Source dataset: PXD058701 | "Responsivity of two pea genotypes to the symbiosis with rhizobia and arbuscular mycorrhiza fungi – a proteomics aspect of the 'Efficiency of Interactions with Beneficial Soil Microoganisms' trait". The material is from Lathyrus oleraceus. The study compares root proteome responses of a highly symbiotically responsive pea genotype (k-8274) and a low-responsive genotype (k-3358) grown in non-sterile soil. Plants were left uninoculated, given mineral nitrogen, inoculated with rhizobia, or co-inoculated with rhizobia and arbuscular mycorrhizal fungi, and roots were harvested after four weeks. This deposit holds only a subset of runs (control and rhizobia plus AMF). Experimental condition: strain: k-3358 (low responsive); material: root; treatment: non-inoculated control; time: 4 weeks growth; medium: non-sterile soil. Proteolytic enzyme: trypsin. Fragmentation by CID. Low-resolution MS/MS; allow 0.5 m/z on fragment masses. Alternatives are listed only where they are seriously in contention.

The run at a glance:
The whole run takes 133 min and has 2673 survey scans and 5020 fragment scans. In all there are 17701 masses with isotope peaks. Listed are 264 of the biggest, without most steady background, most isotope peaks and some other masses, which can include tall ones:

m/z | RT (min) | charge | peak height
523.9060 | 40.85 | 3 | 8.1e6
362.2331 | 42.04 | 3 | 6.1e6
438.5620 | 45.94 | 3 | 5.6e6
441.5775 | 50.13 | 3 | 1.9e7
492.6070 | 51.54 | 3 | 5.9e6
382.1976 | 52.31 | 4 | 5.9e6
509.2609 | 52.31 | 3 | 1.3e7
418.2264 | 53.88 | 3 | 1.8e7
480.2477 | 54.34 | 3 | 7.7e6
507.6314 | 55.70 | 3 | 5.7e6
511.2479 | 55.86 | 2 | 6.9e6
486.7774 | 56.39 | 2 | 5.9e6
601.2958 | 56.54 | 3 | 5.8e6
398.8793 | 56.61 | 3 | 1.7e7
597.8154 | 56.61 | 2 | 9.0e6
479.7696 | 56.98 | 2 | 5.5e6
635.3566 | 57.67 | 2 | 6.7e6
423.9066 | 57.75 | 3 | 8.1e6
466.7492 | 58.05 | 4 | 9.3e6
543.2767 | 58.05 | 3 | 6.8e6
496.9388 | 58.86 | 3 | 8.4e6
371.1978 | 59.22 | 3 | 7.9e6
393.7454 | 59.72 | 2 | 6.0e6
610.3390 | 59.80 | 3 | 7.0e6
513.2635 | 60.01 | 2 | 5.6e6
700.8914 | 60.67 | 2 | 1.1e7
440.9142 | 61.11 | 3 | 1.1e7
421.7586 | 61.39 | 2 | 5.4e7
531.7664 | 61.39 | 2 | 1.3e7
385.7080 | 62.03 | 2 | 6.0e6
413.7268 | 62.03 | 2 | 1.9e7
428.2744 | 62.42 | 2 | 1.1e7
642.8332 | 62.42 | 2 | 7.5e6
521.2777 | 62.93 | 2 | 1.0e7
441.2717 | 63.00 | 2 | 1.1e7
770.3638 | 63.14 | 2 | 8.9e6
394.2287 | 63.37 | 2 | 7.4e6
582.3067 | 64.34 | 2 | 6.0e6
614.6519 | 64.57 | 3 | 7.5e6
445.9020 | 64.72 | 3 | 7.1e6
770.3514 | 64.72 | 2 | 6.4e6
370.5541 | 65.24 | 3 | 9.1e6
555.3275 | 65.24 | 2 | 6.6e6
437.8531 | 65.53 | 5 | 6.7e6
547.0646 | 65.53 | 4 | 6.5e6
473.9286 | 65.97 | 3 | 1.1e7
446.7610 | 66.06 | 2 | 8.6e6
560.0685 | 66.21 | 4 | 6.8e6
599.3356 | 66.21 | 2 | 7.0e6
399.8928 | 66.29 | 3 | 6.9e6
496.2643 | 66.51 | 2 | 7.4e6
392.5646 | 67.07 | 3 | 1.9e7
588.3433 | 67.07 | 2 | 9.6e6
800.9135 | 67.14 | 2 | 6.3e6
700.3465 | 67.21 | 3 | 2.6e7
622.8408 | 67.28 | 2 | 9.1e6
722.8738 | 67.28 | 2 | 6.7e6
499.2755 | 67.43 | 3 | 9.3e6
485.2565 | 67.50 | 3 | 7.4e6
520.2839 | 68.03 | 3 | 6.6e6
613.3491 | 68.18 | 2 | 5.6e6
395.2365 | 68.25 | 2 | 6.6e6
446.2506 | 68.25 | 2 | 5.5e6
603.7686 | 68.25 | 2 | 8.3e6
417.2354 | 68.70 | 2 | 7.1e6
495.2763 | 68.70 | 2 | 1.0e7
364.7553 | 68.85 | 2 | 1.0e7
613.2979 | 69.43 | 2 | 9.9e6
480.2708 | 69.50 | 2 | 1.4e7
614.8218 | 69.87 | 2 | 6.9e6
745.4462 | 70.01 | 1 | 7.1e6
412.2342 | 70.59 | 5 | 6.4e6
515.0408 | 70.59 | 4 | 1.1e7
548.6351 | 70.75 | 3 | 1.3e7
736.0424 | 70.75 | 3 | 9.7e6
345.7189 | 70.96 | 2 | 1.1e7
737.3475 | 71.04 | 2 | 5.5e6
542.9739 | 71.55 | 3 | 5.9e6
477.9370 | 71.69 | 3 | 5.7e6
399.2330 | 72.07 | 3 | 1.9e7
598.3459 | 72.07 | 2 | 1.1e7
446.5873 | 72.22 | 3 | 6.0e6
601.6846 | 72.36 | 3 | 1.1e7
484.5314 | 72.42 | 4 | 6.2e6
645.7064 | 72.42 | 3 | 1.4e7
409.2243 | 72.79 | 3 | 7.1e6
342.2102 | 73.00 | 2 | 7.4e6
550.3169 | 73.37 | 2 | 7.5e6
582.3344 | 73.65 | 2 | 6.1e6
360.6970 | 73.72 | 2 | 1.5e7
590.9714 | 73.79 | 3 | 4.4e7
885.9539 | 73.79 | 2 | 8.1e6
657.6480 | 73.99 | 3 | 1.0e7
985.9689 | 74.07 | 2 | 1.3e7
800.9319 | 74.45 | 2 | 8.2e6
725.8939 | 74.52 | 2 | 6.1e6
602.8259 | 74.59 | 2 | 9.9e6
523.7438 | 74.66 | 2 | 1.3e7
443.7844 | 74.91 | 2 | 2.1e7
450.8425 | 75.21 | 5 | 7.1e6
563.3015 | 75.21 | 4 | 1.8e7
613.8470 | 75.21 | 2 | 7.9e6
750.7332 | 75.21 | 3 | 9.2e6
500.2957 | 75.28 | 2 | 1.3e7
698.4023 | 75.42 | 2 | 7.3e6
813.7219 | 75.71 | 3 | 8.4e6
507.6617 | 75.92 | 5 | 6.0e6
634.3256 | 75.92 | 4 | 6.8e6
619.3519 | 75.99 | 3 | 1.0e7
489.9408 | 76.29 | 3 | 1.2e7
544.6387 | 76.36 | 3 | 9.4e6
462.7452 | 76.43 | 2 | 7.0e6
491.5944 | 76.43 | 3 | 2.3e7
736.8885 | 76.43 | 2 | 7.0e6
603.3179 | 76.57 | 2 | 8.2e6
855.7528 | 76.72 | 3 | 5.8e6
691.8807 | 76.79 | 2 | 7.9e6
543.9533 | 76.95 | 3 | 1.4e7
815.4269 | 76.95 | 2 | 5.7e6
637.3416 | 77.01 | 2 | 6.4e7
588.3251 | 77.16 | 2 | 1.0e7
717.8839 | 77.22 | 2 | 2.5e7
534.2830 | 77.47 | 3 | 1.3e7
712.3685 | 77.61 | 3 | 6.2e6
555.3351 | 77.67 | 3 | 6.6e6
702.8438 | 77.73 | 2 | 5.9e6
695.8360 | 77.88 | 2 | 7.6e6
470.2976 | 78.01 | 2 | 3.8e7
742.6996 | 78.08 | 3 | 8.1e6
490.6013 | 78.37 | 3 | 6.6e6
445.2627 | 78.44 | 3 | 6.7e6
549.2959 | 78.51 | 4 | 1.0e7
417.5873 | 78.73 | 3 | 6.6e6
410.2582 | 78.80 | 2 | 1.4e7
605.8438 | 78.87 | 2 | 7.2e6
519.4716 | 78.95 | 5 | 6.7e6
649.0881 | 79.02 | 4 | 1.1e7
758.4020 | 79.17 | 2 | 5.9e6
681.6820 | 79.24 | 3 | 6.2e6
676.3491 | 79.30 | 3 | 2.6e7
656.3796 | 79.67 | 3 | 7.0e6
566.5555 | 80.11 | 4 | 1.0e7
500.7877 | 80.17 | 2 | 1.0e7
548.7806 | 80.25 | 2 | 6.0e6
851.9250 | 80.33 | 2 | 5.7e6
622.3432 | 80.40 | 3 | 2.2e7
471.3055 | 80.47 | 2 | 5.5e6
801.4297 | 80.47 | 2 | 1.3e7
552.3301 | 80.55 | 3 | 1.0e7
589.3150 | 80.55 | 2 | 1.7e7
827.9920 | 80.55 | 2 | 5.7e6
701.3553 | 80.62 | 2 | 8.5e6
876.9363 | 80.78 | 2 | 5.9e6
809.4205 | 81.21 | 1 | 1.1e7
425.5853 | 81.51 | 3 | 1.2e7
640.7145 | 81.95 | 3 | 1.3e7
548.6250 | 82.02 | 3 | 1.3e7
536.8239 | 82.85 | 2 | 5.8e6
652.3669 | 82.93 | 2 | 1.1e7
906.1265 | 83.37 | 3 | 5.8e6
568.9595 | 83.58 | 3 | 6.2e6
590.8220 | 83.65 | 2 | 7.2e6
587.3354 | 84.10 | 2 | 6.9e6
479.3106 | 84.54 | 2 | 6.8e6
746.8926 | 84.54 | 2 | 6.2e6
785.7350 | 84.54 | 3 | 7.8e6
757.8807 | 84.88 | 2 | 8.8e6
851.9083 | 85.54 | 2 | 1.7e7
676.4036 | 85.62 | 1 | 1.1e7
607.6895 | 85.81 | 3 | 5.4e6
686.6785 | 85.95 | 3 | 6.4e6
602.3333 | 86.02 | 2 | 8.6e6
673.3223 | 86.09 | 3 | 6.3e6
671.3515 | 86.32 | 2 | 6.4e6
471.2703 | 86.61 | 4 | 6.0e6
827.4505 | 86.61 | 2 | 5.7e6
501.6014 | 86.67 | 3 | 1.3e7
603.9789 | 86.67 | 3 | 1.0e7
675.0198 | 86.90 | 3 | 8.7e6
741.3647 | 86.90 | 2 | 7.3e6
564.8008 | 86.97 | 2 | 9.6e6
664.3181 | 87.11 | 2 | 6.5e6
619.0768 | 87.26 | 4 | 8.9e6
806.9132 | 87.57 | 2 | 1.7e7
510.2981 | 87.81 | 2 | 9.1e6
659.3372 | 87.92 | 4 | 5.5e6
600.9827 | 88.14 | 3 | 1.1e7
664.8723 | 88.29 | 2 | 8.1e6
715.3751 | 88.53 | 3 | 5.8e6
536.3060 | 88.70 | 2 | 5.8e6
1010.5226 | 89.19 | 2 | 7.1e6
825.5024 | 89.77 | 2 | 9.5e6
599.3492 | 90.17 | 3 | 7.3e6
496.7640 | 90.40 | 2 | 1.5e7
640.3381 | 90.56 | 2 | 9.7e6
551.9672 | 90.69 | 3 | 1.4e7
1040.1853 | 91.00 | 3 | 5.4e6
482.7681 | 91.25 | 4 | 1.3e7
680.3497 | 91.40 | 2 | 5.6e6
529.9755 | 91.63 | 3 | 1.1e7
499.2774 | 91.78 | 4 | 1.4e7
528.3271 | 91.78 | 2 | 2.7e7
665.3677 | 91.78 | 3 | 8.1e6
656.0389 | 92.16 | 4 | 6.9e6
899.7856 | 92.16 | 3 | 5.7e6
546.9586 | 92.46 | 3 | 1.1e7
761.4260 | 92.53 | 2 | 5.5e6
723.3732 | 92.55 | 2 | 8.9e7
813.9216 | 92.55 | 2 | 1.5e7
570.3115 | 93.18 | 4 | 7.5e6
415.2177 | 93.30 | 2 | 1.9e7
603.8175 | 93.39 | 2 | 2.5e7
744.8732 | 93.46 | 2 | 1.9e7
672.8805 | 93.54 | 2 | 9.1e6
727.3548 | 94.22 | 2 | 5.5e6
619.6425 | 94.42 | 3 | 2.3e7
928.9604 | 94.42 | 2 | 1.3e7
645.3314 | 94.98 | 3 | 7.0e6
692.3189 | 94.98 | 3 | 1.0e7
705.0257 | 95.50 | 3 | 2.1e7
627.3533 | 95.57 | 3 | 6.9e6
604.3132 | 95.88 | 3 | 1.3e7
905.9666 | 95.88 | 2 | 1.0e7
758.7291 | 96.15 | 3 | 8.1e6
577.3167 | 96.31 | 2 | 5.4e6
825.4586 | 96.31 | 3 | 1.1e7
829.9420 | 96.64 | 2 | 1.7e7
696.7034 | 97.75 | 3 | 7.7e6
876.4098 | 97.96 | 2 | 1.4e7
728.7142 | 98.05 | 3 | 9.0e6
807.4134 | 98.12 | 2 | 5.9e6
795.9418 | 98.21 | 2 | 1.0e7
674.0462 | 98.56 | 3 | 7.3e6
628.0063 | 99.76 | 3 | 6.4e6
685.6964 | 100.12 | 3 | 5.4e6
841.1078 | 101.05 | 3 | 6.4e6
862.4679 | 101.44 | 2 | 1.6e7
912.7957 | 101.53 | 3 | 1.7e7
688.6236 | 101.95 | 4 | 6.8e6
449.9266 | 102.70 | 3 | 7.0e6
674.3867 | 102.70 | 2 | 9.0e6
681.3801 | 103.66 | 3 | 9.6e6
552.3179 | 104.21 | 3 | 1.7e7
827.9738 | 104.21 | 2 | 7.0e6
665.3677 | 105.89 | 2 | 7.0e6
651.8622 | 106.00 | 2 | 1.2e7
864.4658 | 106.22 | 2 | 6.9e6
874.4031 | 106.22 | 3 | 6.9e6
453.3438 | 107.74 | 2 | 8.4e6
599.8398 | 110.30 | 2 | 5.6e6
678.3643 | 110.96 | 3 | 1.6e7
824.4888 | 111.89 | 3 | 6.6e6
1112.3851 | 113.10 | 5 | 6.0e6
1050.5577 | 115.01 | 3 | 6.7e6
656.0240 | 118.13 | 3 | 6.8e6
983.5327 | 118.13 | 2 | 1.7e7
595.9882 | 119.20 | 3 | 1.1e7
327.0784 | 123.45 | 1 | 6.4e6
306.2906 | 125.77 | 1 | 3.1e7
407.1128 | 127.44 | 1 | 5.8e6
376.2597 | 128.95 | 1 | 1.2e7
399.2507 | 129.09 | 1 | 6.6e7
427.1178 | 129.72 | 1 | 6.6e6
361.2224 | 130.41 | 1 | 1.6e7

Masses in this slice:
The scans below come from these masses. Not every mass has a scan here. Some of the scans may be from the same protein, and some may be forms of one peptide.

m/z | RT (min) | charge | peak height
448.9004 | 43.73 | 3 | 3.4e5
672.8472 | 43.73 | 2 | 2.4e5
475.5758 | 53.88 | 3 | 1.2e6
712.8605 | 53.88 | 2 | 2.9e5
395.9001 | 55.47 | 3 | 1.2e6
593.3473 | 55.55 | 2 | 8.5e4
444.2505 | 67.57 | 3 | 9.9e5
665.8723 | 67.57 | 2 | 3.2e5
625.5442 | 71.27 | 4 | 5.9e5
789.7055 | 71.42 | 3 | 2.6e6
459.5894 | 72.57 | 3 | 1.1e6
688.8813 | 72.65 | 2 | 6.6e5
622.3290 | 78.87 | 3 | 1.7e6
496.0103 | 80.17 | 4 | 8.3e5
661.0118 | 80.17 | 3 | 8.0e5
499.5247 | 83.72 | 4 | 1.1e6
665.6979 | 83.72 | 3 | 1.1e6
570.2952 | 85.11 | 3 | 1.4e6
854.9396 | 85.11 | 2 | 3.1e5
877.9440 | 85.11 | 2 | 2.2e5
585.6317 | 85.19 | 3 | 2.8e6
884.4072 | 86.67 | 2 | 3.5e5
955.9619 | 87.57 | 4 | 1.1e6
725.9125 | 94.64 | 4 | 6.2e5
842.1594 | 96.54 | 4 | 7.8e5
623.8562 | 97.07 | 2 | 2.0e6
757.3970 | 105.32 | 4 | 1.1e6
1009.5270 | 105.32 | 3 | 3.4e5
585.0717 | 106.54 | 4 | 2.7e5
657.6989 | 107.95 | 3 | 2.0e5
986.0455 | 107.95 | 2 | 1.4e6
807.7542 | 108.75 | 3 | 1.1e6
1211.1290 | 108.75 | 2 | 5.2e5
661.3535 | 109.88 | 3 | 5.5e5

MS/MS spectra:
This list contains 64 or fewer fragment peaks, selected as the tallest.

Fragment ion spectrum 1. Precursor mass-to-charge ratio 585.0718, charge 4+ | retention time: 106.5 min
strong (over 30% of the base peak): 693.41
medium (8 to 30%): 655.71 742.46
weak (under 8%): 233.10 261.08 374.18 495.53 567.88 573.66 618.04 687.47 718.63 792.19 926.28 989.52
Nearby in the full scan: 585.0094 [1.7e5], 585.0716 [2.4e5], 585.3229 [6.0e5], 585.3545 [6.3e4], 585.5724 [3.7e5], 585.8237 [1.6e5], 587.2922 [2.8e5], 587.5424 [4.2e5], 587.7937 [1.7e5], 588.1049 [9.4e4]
Shortlist:
1. LFILDYHDAFIPYLNKINK, confident
Source protein: Lipoxygenase (KIW84_024347, A0A9D4YFD1)
Peak labels: 693.41 = y17^3 or b17^3, 655.71 = y16^3 or b16^3, 742.46 = y18^3, 233.10 = a2, 495.53 = y8^2, 718.63 = y12^2, 926.28 = y15^2, 989.52 = y8

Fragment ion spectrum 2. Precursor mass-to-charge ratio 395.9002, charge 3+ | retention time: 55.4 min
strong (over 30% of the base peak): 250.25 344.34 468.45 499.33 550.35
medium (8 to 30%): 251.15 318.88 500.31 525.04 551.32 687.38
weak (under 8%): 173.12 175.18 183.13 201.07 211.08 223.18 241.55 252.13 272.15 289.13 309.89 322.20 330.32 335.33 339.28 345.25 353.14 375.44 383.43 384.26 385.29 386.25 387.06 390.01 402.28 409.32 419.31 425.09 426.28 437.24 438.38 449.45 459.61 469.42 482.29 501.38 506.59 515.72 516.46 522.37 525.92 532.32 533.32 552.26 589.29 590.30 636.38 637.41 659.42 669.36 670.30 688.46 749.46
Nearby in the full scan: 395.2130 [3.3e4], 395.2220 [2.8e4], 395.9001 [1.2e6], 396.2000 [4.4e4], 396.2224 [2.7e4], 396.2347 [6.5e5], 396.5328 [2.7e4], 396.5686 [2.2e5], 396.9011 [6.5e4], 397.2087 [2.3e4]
Shortlist:
1. HLSVLHPINR, confident
Source protein: Lipoxygenase (KIW84_024347, A0A9D4YFD1)
Peak labels: 499.33 = y4, 344.34 = b6^2, 250.25 = y4^2, 468.45 = y8^2, 550.35 = b5, 525.04 = y9^2, 500.31 = y4 isotope, 318.88 = y5^2, 551.32 = b5 isotope, 687.38 = b6, 532.32 = b5-H2O, 289.13 = y2, 223.18 = a2, 437.24 = b4, 636.38 = y5, 375.44 = y6^2, 402.28 = y3, 688.46 = b6 isotope, 482.29 = y4-NH3, 669.36 = b6-H2O, 533.32 = b5-H2O isotope, 419.31 = b4-H2O, 637.41 = y5 isotope, 438.38 = b4 isotope, 670.30 = b6-H2O isotope

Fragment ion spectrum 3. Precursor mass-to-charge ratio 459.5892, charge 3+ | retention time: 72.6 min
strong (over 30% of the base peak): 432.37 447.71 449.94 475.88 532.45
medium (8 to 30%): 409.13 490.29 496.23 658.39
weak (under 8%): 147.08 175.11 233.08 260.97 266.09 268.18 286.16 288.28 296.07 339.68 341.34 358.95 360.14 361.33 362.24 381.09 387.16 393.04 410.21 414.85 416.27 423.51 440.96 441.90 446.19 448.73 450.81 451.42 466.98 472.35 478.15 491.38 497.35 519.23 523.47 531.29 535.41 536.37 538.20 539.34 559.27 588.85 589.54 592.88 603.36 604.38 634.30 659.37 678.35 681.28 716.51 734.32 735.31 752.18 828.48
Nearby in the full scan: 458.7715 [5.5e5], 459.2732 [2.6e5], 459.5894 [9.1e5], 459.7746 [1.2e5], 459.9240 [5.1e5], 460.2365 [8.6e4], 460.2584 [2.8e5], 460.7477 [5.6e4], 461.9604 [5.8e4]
Shortlist:
1. EAILSGKFDQIR, confident
Source protein: 2,3-bisphosphoglycerate-independent phosphoglycerate mutase (KIW84_033850, A0A9D5B3P8)
Peak labels: 475.88 = y8^2, 432.37 = y7^2, 532.45 = y9^2, 409.13 = b4-H2O, 496.23 = b5-H2O, 416.27 = y3, 531.29 = y4, 588.85 = y10^2, 410.21 = b4-H2O isotope, 288.28 = y2, 678.35 = y5, 497.35 = b5-H2O isotope

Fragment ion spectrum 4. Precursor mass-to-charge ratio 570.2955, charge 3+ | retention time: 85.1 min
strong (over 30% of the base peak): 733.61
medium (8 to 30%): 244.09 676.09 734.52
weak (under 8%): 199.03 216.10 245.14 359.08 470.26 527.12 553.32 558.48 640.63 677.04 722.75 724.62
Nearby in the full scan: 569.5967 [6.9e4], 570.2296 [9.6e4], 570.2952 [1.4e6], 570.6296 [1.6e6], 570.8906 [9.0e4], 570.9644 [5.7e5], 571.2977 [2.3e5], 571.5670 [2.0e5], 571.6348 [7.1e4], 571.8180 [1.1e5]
Shortlist:
1. GWDAQVLGEAPYKFK, probable
Source protein: 2,3-bisphosphoglycerate-independent phosphoglycerate mutase (KIW84_033850, A0A9D5B3P8)
Peak labels: 733.61 = y13^2, 676.09 = y12^2, 244.09 = b2, 216.10 = a2, 640.63 = y11^2, 724.62 = y13-H2O^2

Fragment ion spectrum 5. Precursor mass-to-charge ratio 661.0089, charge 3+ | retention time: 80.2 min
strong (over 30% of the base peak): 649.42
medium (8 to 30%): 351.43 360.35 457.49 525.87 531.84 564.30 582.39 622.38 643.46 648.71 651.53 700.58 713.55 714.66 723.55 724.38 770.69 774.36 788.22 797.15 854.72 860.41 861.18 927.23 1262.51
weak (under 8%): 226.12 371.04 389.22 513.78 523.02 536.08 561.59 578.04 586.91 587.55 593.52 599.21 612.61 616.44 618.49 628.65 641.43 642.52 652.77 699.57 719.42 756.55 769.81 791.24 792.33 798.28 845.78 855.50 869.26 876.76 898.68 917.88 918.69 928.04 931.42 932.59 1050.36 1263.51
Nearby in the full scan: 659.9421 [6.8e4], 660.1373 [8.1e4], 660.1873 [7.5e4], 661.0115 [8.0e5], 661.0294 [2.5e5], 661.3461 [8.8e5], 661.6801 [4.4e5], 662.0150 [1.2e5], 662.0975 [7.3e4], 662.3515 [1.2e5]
Shortlist:
1. (+42.01)-GSSDFSWKLPDHPKLPK, confident
Source protein: 2,3-bisphosphoglycerate-independent phosphoglycerate mutase (KIW84_033850, A0A9D5B3P8)
Peak labels: 860.41 = b15-H2O^2, 723.55 = y12^2, 797.15 = y13^2, 714.66 = y12-H2O^2, 700.58 = b12^2, 582.39 = y5, 788.22 = y13-H2O^2, 564.30 = y5-H2O or y14-H2O^3, 360.35 = y6^2, 1262.51 = b11, 525.87 = b9^2, 854.72 = y14^2, 457.49 = y8-H2O^2, 531.84 = y13^3, 1050.36 = b9, 791.24 = b7-H2O, 931.42 = y8, 917.88 = b16^2, 719.42 = y6, 371.04 = b4-H2O, 523.02 = y9^2, 536.08 = b5, 1263.51 = b11 isotope, 389.22 = b4, 792.33 = b7-H2O isotope, 226.12 = y2-H2O, 932.59 = y8 isotope, 586.91 = y10^2

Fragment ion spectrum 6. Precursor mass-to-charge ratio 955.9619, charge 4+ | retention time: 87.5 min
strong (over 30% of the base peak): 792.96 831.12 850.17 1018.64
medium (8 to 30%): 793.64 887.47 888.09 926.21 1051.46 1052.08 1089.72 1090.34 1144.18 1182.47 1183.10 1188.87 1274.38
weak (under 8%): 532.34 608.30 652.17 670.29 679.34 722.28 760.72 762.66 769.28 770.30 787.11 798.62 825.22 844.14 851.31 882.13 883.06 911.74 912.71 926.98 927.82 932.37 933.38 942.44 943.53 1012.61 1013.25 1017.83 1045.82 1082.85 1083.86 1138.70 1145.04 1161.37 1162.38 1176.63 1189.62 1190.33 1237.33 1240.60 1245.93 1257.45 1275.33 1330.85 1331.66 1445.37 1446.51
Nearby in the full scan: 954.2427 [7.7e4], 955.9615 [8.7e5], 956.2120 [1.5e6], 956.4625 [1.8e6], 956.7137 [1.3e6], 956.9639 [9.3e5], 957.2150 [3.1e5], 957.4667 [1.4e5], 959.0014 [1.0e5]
Shortlist:
1. IYDYDVYNDLGNPDENVNLARPVLGGSSTHPYPR, confident
Source protein: Lipoxygenase (KIW84_024347, A0A9D4YFD1)
Peak labels: 850.17 = y24^3, 792.96 = y22^3, 831.12 = y23^3, 1188.87 = y22^2, 926.21 = y26^3 or y8-H2O, 1182.47 = y32^3, 1144.18 = y31^3, 1089.72 = y30^3, 1051.46 = y29^3, 1274.38 = y24^2 or b10, 887.47 = y25^3, 769.28 = b6, 932.37 = b7, 911.74 = y17^2, 532.34 = y4, 1331.66 = b11, 1330.85 = y25^2, 670.29 = b5, 1161.37 = b9, 1162.38 = b9 isotope, 933.38 = b7 isotope

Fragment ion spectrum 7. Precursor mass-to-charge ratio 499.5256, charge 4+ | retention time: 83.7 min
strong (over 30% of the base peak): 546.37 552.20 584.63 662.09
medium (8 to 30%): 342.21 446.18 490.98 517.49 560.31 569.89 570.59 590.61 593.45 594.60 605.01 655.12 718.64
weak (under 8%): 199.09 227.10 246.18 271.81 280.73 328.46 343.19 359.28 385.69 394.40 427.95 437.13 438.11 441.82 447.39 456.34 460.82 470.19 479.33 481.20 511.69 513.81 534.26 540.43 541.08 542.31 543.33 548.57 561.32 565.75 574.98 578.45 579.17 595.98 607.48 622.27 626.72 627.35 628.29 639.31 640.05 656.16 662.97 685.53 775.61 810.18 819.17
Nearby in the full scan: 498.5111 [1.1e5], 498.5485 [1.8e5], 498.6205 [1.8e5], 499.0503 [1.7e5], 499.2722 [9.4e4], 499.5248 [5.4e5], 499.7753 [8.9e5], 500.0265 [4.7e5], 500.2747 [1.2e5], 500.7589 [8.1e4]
Shortlist:
1. LLDPHFRDTININSLAR, confident
Source protein: Lipoxygenase (KIW84_024347, A0A9D4YFD1)
Peak labels: 546.37 = b14^3, 552.20 = y14^3, 662.09 = b11^2, 342.21 = b3, 718.64 = b12^2, 446.18 = y4, 590.61 = y15^3, 517.49 = b13^3, 560.31 = y5, 605.01 = b10^2, 359.28 = y3, 246.18 = y2, 227.10 = b2, 542.31 = y5-H2O, 775.61 = b13^2, 199.09 = a2, 561.32 = y5 isotope, 543.33 = y5-H2O isotope

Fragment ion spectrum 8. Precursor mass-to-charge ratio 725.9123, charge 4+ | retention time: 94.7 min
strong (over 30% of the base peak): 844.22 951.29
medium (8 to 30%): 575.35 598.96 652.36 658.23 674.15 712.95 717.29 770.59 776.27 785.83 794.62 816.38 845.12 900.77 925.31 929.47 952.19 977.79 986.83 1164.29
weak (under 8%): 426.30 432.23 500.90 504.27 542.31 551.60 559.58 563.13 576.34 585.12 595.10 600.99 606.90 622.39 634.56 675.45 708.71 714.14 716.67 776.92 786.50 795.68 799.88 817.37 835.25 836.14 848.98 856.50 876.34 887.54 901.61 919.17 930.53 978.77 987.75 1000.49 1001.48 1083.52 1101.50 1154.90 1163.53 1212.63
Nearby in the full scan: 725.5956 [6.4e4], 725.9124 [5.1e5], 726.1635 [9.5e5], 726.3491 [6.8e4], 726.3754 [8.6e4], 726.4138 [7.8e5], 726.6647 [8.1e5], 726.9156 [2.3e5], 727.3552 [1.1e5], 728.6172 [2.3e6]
Shortlist: no peptide assigned

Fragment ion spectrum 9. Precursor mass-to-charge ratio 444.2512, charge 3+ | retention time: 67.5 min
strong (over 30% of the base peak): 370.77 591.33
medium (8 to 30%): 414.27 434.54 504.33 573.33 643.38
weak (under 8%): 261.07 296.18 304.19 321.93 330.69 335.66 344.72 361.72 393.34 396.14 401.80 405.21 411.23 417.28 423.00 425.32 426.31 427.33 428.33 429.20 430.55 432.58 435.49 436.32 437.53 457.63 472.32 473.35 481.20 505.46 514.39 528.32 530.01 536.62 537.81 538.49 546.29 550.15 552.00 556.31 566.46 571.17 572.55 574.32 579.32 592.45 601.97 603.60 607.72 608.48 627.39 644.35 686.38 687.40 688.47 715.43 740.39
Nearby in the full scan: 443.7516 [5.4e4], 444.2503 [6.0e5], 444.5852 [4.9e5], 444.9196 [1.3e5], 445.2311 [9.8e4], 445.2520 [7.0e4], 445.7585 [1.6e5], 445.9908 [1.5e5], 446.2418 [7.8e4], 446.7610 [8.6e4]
Shortlist:
1. KYLVSPPEIER, confident
Source protein: 2,3-bisphosphoglycerate-independent phosphoglycerate mutase (KIW84_033850, A0A9D5B3P8)
Peak labels: 370.77 = y6^2, 591.33 = b5, 643.38 = y5, 414.27 = y7^2, 573.33 = b5-H2O, 504.33 = b4, 546.29 = y4, 417.28 = y3, 592.45 = b5 isotope, 740.39 = y6, 405.21 = b3, 644.35 = y5 isotope, 688.47 = b6, 344.72 = b6^2, 601.97 = y10^2, 393.34 = b7^2, 505.46 = b4 isotope, 574.32 = b5-H2O isotope

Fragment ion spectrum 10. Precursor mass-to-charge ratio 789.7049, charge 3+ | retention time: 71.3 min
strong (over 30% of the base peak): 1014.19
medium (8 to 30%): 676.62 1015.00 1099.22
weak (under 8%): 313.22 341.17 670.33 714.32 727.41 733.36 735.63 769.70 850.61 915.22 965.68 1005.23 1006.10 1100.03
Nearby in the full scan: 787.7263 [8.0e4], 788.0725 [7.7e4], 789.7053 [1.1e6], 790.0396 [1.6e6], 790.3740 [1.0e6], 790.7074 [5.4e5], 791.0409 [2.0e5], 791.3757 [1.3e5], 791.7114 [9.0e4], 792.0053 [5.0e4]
Shortlist:
1. AVGLPTEDDMGNSEVGHNALGAGR, probable
Source protein: 2,3-bisphosphoglycerate-independent phosphoglycerate mutase (KIW84_033850, A0A9D5B3P8)
Peak labels: 1014.19 = y20^2, 676.62 = y20^3, 1099.22 = y22^2, 313.22 = a4, 341.17 = b4, 714.32 = y21^3

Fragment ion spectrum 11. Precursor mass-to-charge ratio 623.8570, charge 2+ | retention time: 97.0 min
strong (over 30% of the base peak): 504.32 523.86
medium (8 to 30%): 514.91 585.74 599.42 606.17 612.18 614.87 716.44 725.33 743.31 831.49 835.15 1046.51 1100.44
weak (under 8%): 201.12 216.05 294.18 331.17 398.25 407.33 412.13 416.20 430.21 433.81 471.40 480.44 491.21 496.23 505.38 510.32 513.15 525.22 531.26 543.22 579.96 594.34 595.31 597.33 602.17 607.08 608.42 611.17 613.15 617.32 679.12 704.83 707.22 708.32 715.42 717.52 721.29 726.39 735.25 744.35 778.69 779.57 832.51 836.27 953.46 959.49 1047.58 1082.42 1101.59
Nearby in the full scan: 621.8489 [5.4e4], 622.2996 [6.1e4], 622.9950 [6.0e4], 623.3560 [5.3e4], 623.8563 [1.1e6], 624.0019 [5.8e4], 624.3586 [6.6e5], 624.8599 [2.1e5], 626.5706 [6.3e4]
Shortlist:
1. SLSQDVIPLFK, confident
Source protein: Lipoxygenase (KIW84_024347, A0A9D4YFD1)
Peak labels: 504.32 = y4, 523.86 = y9^2, 725.33 = b7-H2O, 614.87 = p-H2O^2, 743.31 = b7, 1046.51 = y9, 831.49 = y7, 514.91 = y9-H2O^2, 716.44 = y6, 612.18 = b6-H2O, 1100.44 = b10, 959.49 = y8, 505.38 = y4 isotope, 531.26 = b5, 294.18 = y2, 513.15 = b5-H2O, 201.12 = b2, 953.46 = b9, 617.32 = y5, 1047.58 = y9 isotope, 744.35 = b7 isotope, 613.15 = b6-H2O isotope, 407.33 = y3, 480.44 = y8^2, 832.51 = y7 isotope, 398.25 = b4-H2O, 416.20 = b4, 717.52 = y6 isotope, 1101.59 = b10 isotope

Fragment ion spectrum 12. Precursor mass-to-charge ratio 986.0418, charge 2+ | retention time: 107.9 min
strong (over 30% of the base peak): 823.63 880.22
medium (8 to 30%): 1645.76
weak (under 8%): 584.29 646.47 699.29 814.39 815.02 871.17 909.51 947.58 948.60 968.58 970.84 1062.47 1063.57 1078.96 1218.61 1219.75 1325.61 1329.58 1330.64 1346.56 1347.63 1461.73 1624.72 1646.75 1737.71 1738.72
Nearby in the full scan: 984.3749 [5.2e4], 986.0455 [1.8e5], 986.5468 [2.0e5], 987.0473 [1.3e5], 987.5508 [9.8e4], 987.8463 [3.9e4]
Shortlist:
1. VILPSDQGVDSTIWLLSK, confident
Source protein: Lipoxygenase (KIW84_024347, A0A9D4YFD1)
Peak labels: 823.63 = y15^2, 880.22 = y16^2, 1645.76 = y15, 1646.75 = y15 isotope, 646.47 = y5, 1062.47 = y9, 947.58 = y8, 1218.61 = y11, 814.39 = y15-H2O^2, 1219.75 = y11 isotope, 871.17 = y16-H2O^2, 1737.71 = b16, 1325.61 = b13, 1346.56 = y12, 909.51 = b9, 1624.72 = b15, 1738.72 = b16 isotope, 1063.57 = y9 isotope, 948.60 = y8 isotope, 1347.63 = y12 isotope

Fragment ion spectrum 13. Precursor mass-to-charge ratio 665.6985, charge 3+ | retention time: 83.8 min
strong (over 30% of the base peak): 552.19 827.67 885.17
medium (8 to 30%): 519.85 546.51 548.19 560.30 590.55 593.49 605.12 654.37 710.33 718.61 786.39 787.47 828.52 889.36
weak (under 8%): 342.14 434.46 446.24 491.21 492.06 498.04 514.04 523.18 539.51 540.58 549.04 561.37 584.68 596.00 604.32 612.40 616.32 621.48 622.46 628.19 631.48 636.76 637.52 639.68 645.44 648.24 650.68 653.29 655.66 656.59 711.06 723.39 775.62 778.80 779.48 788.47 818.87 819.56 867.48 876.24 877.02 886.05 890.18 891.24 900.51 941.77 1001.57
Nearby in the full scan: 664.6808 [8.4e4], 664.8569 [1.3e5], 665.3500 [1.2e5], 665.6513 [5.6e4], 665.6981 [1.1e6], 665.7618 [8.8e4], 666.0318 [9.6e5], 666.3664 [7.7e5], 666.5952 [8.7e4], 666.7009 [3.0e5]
The same neutral mass as scan 7, at another charge and at about the same time. Recurring here: scan 7's b10^2, b12^2, y4, y5, y14^3 and y15^3.
Shortlist:
1. LLDPHFRDTININSLAR, confident
Source protein: Lipoxygenase (KIW84_024347, A0A9D4YFD1)
Peak labels: 827.67 = y14^2, 552.19 = y14^3, 885.17 = y15^2, 590.55 = y15^3, 787.47 = y7, 605.12 = b10^2, 519.85 = y13^3, 560.30 = y5, 710.33 = y12^2, 718.61 = b12^2, 548.19 = b9^2, 788.47 = y7 isotope, 561.37 = y5 isotope, 446.24 = y4, 1001.57 = y9, 900.51 = y8, 723.39 = b6

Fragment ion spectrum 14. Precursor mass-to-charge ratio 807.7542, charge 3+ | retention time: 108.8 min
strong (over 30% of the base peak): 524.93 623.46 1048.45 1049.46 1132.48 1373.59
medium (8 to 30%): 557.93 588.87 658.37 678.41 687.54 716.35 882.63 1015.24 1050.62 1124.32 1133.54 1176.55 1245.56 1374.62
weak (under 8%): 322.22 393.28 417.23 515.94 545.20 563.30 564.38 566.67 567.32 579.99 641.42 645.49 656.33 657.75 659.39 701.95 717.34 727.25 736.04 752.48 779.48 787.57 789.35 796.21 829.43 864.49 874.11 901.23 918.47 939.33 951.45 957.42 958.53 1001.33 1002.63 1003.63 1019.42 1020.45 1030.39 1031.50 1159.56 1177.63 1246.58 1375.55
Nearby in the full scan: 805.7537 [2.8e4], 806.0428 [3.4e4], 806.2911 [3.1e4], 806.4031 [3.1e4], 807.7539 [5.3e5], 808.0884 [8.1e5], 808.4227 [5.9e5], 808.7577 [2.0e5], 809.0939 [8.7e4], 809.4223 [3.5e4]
Shortlist:
1. YGPVQLPYTILQPSGEDGLAFR, confident
Source protein: Lipoxygenase (KIW84_024347, A0A9D4YFD1)
Peak labels: 1048.45 = y10, 524.93 = y10^2, 1049.46 = y10 isotope, 623.46 = b11^2, 1132.48 = b10, 1373.59 = b12, 658.37 = b6, 882.63 = y16^2, 1374.62 = b12 isotope, 687.54 = b12^2, 1133.54 = b10 isotope, 588.87 = y11^2, 1176.55 = y11, 1124.32 = b21^2, 1015.24 = b19^2, 1245.56 = b11, 678.41 = y6, 563.30 = y5, 393.28 = y3, 1030.39 = y10-H2O, 1019.42 = b9, 645.49 = y12^2, 545.20 = b5, 864.49 = y8, 322.22 = y2, 659.39 = b6 isotope, 1177.63 = y11 isotope, 918.47 = b8, 951.45 = y9, 701.95 = y13^2, 736.04 = b13^2, 1246.58 = b11 isotope, 789.35 = y7-H2O, 417.23 = b4, 752.48 = y14^2, 1020.45 = b9 isotope, 564.38 = y5 isotope, 779.48 = b14^2

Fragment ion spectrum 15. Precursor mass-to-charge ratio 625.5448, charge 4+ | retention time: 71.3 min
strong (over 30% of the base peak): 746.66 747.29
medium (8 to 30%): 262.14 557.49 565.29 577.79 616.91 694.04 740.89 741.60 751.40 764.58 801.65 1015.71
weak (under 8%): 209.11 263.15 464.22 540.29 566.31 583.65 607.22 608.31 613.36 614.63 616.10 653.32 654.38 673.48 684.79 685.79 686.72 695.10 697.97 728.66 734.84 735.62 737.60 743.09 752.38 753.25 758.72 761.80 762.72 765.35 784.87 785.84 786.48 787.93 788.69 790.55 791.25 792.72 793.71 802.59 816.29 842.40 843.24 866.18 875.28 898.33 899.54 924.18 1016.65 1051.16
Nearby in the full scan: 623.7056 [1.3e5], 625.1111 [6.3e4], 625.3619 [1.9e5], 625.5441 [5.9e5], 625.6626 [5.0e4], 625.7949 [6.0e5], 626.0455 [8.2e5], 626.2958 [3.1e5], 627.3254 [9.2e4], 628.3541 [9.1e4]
Shortlist:
1. HASDEIYLGERDSKFWTSDSR, confident
Source protein: Lipoxygenase (KIW84_024347, A0A9D4YFD1)
Peak labels: 746.66 = b19^3, 262.14 = y2, 694.04 = b12^2, 764.58 = y19^3, 801.65 = b14^2, 557.49 = y9^2, 751.40 = y6, 577.79 = b15-H2O^3, 565.29 = y5, 898.33 = y7, 816.29 = b7, 653.32 = b6, 752.38 = y6 isotope, 842.40 = y14^2, 209.11 = b2, 464.22 = y4, 566.31 = y5 isotope, 924.18 = y15^2, 540.29 = b5

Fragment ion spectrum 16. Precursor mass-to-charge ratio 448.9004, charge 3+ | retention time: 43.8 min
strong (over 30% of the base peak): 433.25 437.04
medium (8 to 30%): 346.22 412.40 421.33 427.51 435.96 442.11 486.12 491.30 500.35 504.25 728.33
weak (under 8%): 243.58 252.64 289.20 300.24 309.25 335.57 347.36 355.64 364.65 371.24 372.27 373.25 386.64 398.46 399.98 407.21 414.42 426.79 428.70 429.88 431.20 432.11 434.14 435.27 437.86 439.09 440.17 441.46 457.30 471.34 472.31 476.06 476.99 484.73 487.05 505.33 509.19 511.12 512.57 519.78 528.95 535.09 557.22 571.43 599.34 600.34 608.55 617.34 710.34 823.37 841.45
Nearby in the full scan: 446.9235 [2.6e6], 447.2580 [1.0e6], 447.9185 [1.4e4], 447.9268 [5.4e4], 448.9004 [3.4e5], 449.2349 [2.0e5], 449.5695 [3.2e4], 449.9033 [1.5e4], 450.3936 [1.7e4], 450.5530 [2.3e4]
Shortlist:
1. EKGVDAQIASGGGR, confident
Source protein: 2,3-bisphosphoglycerate-independent phosphoglycerate mutase (KIW84_033850, A0A9D5B3P8)
Peak labels: 433.25 = y5, 500.35 = b10^2, 421.33 = b8^2, 346.22 = y4, 504.25 = y6, 412.40 = b8-H2O^2, 491.30 = b10-H2O^2, 728.33 = b7, 289.20 = y3, 434.14 = y5 isotope, 617.34 = y7, 841.45 = b8, 309.25 = y7^2, 505.33 = y6 isotope

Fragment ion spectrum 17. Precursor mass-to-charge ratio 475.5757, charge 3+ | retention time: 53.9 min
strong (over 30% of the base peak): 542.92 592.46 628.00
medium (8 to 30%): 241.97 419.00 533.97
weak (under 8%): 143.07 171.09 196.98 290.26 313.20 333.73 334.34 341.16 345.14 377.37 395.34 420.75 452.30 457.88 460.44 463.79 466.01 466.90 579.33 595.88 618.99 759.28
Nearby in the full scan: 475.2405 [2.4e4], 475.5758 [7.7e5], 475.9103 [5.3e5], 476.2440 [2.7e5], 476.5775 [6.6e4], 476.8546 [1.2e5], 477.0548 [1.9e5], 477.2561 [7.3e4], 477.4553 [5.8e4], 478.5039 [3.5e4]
Shortlist:
1. GLAVEDSSSPHGLR, confident
Source protein: Lipoxygenase (KIW84_024347, A0A9D4YFD1)
Peak labels: 628.00 = y12^2, 542.92 = y10^2, 592.46 = y11^2, 419.00 = y12^3, 533.97 = y10-H2O^2, 241.97 = b3 or y4^2, 171.09 = b2, 341.16 = b4, 333.73 = y6^2, 420.75 = y8^2, 143.07 = a2, 579.33 = y5, 759.28 = b8, 345.14 = y3

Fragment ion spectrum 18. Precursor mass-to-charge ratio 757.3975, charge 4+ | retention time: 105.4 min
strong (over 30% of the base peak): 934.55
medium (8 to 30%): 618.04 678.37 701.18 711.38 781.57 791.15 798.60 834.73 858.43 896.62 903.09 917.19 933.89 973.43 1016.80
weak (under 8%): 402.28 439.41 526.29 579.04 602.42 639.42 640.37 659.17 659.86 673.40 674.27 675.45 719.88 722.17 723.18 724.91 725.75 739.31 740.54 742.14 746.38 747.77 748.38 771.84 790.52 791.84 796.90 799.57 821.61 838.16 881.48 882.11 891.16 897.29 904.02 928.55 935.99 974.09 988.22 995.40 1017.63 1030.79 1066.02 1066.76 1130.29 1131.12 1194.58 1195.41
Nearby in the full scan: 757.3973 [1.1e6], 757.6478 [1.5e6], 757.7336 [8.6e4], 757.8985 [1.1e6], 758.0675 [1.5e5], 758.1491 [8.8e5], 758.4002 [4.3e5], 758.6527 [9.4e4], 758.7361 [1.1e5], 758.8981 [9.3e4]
Shortlist:
1. LILDAIEQVGGIYVVTADHGNAEDMVKR, confident
Source protein: 2,3-bisphosphoglycerate-independent phosphoglycerate mutase (KIW84_033850, A0A9D5B3P8)
Peak labels: 934.55 = y26^3, 1016.80 = y19^2, 678.37 = y19^3, 896.62 = b8 or y25^3, 858.43 = y24^3, 903.09 = y16^2, 711.38 = y20^3, 988.22 = y18^2, 1130.29 = y21^2, 821.61 = y15^2, 1066.02 = y20^2, 639.42 = b6, 526.29 = b5, 771.84 = y14^2, 402.28 = y3

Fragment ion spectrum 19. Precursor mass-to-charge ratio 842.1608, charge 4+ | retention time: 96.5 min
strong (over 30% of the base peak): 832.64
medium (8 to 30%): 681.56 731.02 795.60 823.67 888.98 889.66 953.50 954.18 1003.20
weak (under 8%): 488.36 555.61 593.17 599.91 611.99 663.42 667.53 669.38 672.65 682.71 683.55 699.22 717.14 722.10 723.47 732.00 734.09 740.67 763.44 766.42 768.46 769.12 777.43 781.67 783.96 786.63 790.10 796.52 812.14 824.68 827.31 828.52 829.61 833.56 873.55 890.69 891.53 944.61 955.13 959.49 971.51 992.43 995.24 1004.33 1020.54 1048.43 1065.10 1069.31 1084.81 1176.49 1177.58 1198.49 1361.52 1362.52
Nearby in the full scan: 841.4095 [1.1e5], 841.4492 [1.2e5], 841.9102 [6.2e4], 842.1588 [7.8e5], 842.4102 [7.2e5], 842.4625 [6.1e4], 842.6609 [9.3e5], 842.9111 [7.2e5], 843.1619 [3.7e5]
Shortlist:
1. SGYFDEKLEEYVEIPSDSGITFNEKPIMK, confident
Source protein: 2,3-bisphosphoglycerate-independent phosphoglycerate mutase (KIW84_033850, A0A9D5B3P8)
Peak labels: 832.64 = y15^2, 953.50 = y17^2, 795.60 = b13^2, 731.02 = b12^2, 888.98 = y16^2, 681.56 = b11^2, 823.67 = y15-H2O^2, 1003.20 = y18^2, 555.61 = y15^3, 1198.49 = b10

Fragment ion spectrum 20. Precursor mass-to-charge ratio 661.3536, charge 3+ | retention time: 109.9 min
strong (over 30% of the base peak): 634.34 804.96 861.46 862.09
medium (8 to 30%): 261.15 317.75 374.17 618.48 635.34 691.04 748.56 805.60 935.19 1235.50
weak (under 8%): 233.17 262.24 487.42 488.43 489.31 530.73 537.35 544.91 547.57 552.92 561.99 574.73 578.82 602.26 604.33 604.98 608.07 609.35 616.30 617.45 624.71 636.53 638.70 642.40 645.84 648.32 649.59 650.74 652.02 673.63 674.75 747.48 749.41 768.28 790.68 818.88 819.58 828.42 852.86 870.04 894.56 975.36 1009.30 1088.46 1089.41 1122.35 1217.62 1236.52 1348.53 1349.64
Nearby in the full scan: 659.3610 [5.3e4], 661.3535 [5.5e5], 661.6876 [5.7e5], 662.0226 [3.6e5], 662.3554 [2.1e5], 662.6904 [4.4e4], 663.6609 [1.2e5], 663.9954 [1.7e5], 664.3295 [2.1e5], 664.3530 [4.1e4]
Against scan 1, the neutral mass is about 355.22 Da lighter. Shifted by that mass, divided by the ion's charge: that scan's y8 to 634.34 (y5 here), y8^2 to 317.75 (y5^2 here), y15^2 to 748.56 (y12^2 here).
Shortlist:
1. LFILDYHDAFIPYLNK, confident
Source protein: Lipoxygenase (KIW84_024347, A0A9D4YFD1)
Peak labels: 861.46 = y14^2 or b14^2, 634.34 = y5, 804.96 = y13^2 or b13^2, 748.56 = y12^2, 1235.50 = b10, 618.48 = b10^2, 691.04 = y11^2, 635.34 = y5 isotope, 317.75 = y5^2, 261.15 = y2 or b2, 374.17 = y3 or b3, 935.19 = y15^2, 1348.53 = b11, 1088.46 = b9, 233.17 = a2, 1236.52 = b10 isotope, 602.26 = b5, 544.91 = b9^2, 1349.64 = b11 isotope, 674.75 = b11^2, 894.56 = y7, 537.35 = y4, 616.30 = y5-H2O, 1089.41 = b9 isotope

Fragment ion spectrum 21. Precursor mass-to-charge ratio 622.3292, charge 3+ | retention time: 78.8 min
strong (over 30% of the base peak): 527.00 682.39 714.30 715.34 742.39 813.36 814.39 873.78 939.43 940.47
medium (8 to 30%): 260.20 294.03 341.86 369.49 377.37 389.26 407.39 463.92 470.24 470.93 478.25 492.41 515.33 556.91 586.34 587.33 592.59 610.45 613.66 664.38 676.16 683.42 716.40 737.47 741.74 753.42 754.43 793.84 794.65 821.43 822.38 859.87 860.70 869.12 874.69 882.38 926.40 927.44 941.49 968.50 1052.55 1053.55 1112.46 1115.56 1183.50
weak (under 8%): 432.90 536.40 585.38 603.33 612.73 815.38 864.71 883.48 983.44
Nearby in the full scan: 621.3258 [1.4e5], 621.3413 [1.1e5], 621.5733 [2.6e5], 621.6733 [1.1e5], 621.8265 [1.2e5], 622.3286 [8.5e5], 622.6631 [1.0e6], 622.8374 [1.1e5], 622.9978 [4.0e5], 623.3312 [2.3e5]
Shortlist:
1. RGWDAQVLGEAPYKFK, confident
Source protein: 2,3-bisphosphoglycerate-independent phosphoglycerate mutase (KIW84_033850, A0A9D5B3P8)
Peak labels: 813.36 = b7, 939.43 = y8, 714.30 = b6, 682.39 = y5, 940.47 = y8 isotope, 814.39 = b7 isotope, 715.34 = b6 isotope, 527.00 = y9^2, 926.40 = b8, 753.42 = y6, 683.42 = y5 isotope, 515.33 = b4, 1052.55 = y9, 407.39 = b7^2, 676.16 = y12^2, 377.37 = y6^2, 470.24 = y8^2, 1053.55 = y9 isotope, 586.34 = b5, 927.44 = b8 isotope, 882.38 = y7, 463.92 = b8^2, 556.91 = b10^2, 859.87 = b15^2, 492.41 = b9^2, 1112.46 = b10, 754.43 = y6 isotope, 1183.50 = b11, 341.86 = y5^2, 592.59 = b11^2, 664.38 = y5-H2O, 587.33 = b5 isotope, 294.03 = y2 or b5^2, 585.38 = y4, 983.44 = b9, 883.48 = y7 isotope

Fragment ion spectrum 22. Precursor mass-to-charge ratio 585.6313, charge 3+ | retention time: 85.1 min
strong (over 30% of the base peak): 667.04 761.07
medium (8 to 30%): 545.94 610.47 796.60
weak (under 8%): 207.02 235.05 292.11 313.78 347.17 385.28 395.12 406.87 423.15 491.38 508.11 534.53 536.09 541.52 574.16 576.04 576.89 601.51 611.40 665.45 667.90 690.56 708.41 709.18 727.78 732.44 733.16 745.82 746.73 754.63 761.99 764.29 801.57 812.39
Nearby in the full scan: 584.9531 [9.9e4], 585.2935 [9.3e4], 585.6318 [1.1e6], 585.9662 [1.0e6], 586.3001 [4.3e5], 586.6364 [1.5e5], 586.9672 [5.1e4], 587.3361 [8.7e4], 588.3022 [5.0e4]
Shortlist:
1. YAGMLEYDGELKLPR, confident
Source protein: 2,3-bisphosphoglycerate-independent phosphoglycerate mutase (KIW84_033850, A0A9D5B3P8)
Peak labels: 761.07 = y13^2, 667.04 = y11^2, 610.47 = y10^2, 545.94 = y9^2, 796.60 = y14^2, 732.44 = y12^2, 235.05 = b2, 207.02 = a2, 406.87 = y7^2, 292.11 = b3, 536.09 = b5, 395.12 = a4

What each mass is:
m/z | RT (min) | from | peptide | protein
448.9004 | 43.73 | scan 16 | EKGVDAQIASGGGR | 2,3-bisphosphoglycerate-independent phosphoglycerate mutase (A0A9D5B3P8)
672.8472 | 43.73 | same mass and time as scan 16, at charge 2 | EKGVDAQIASGGGR | 2,3-bisphosphoglycerate-independent phosphoglycerate mutase (A0A9D5B3P8)
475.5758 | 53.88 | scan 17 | GLAVEDSSSPHGLR | Lipoxygenase (A0A9D4YFD1)
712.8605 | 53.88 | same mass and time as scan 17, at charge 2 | GLAVEDSSSPHGLR | Lipoxygenase (A0A9D4YFD1)
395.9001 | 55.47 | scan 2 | HLSVLHPINR | Lipoxygenase (A0A9D4YFD1)
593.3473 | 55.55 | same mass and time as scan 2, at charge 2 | HLSVLHPINR | Lipoxygenase (A0A9D4YFD1)
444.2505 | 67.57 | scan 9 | KYLVSPPEIER | 2,3-bisphosphoglycerate-independent phosphoglycerate mutase (A0A9D5B3P8)
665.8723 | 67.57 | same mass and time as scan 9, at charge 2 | KYLVSPPEIER | 2,3-bisphosphoglycerate-independent phosphoglycerate mutase (A0A9D5B3P8)
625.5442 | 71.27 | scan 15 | HASDEIYLGERDSKFWTSDSR | Lipoxygenase (A0A9D4YFD1)
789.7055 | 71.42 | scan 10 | AVGLPTEDDMGNSEVGHNALGAGR | 2,3-bisphosphoglycerate-independent phosphoglycerate mutase (A0A9D5B3P8)
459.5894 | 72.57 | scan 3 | EAILSGKFDQIR | 2,3-bisphosphoglycerate-independent phosphoglycerate mutase (A0A9D5B3P8)
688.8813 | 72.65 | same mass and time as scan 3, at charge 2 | EAILSGKFDQIR | 2,3-bisphosphoglycerate-independent phosphoglycerate mutase (A0A9D5B3P8)
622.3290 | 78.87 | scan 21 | RGWDAQVLGEAPYKFK | 2,3-bisphosphoglycerate-independent phosphoglycerate mutase (A0A9D5B3P8)
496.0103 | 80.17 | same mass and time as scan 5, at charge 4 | (+42.01)-GSSDFSWKLPDHPKLPK | 2,3-bisphosphoglycerate-independent phosphoglycerate mutase (A0A9D5B3P8)
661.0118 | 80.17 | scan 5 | (+42.01)-GSSDFSWKLPDHPKLPK | 2,3-bisphosphoglycerate-independent phosphoglycerate mutase (A0A9D5B3P8)
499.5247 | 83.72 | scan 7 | LLDPHFRDTININSLAR | Lipoxygenase (A0A9D4YFD1)
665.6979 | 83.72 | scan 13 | LLDPHFRDTININSLAR | Lipoxygenase (A0A9D4YFD1)
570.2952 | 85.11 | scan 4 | GWDAQVLGEAPYKFK | 2,3-bisphosphoglycerate-independent phosphoglycerate mutase (A0A9D5B3P8)
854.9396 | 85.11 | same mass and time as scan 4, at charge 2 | GWDAQVLGEAPYKFK | 2,3-bisphosphoglycerate-independent phosphoglycerate mutase (A0A9D5B3P8)
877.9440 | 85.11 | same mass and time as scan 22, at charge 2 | YAGMLEYDGELKLPR | 2,3-bisphosphoglycerate-independent phosphoglycerate mutase (A0A9D5B3P8)
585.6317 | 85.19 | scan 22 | YAGMLEYDGELKLPR | 2,3-bisphosphoglycerate-independent phosphoglycerate mutase (A0A9D5B3P8)
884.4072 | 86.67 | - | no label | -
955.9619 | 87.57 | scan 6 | IYDYDVYNDLGNPDENVNLARPVLGGSSTHPYPR | Lipoxygenase (A0A9D4YFD1)
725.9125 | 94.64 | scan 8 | no label | -
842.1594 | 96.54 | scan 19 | SGYFDEKLEEYVEIPSDSGITFNEKPIMK | 2,3-bisphosphoglycerate-independent phosphoglycerate mutase (A0A9D5B3P8)
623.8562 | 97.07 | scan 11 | SLSQDVIPLFK | Lipoxygenase (A0A9D4YFD1)
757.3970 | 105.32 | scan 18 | LILDAIEQVGGIYVVTADHGNAEDMVKR | 2,3-bisphosphoglycerate-independent phosphoglycerate mutase (A0A9D5B3P8)
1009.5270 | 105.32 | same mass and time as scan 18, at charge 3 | LILDAIEQVGGIYVVTADHGNAEDMVKR | 2,3-bisphosphoglycerate-independent phosphoglycerate mutase (A0A9D5B3P8)
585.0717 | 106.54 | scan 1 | LFILDYHDAFIPYLNKINK | Lipoxygenase (A0A9D4YFD1)
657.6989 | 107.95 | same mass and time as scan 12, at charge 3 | VILPSDQGVDSTIWLLSK | Lipoxygenase (A0A9D4YFD1)
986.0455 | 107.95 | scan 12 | VILPSDQGVDSTIWLLSK | Lipoxygenase (A0A9D4YFD1)
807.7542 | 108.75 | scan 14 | YGPVQLPYTILQPSGEDGLAFR | Lipoxygenase (A0A9D4YFD1)
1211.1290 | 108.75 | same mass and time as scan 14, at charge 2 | YGPVQLPYTILQPSGEDGLAFR | Lipoxygenase (A0A9D4YFD1)
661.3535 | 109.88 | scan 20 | LFILDYHDAFIPYLNK | Lipoxygenase (A0A9D4YFD1)

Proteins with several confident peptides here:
- Scans 1, 2, 6, 7, 11, 12, 13, 14, 15, 17 and 20: 10 peptides of Lipoxygenase (KIW84_024347, A0A9D4YFD1). These scans cover residues 212-245, 289-299, 435-453, 495-512, 546-572, 618-631, 786-806 and 838-859 of its 867 residues.
- Scans 3, 4, 5, 9, 10, 16, 18, 19, 21 and 22: 10 peptides of 2,3-bisphosphoglycerate-independent phosphoglycerate mutase (KIW84_033850, A0A9D5B3P8). These scans cover residues 2-18, 69-92, 193-206, 223-238, 315-340, 374-402, 412-423 and 454-481 of its 558 residues.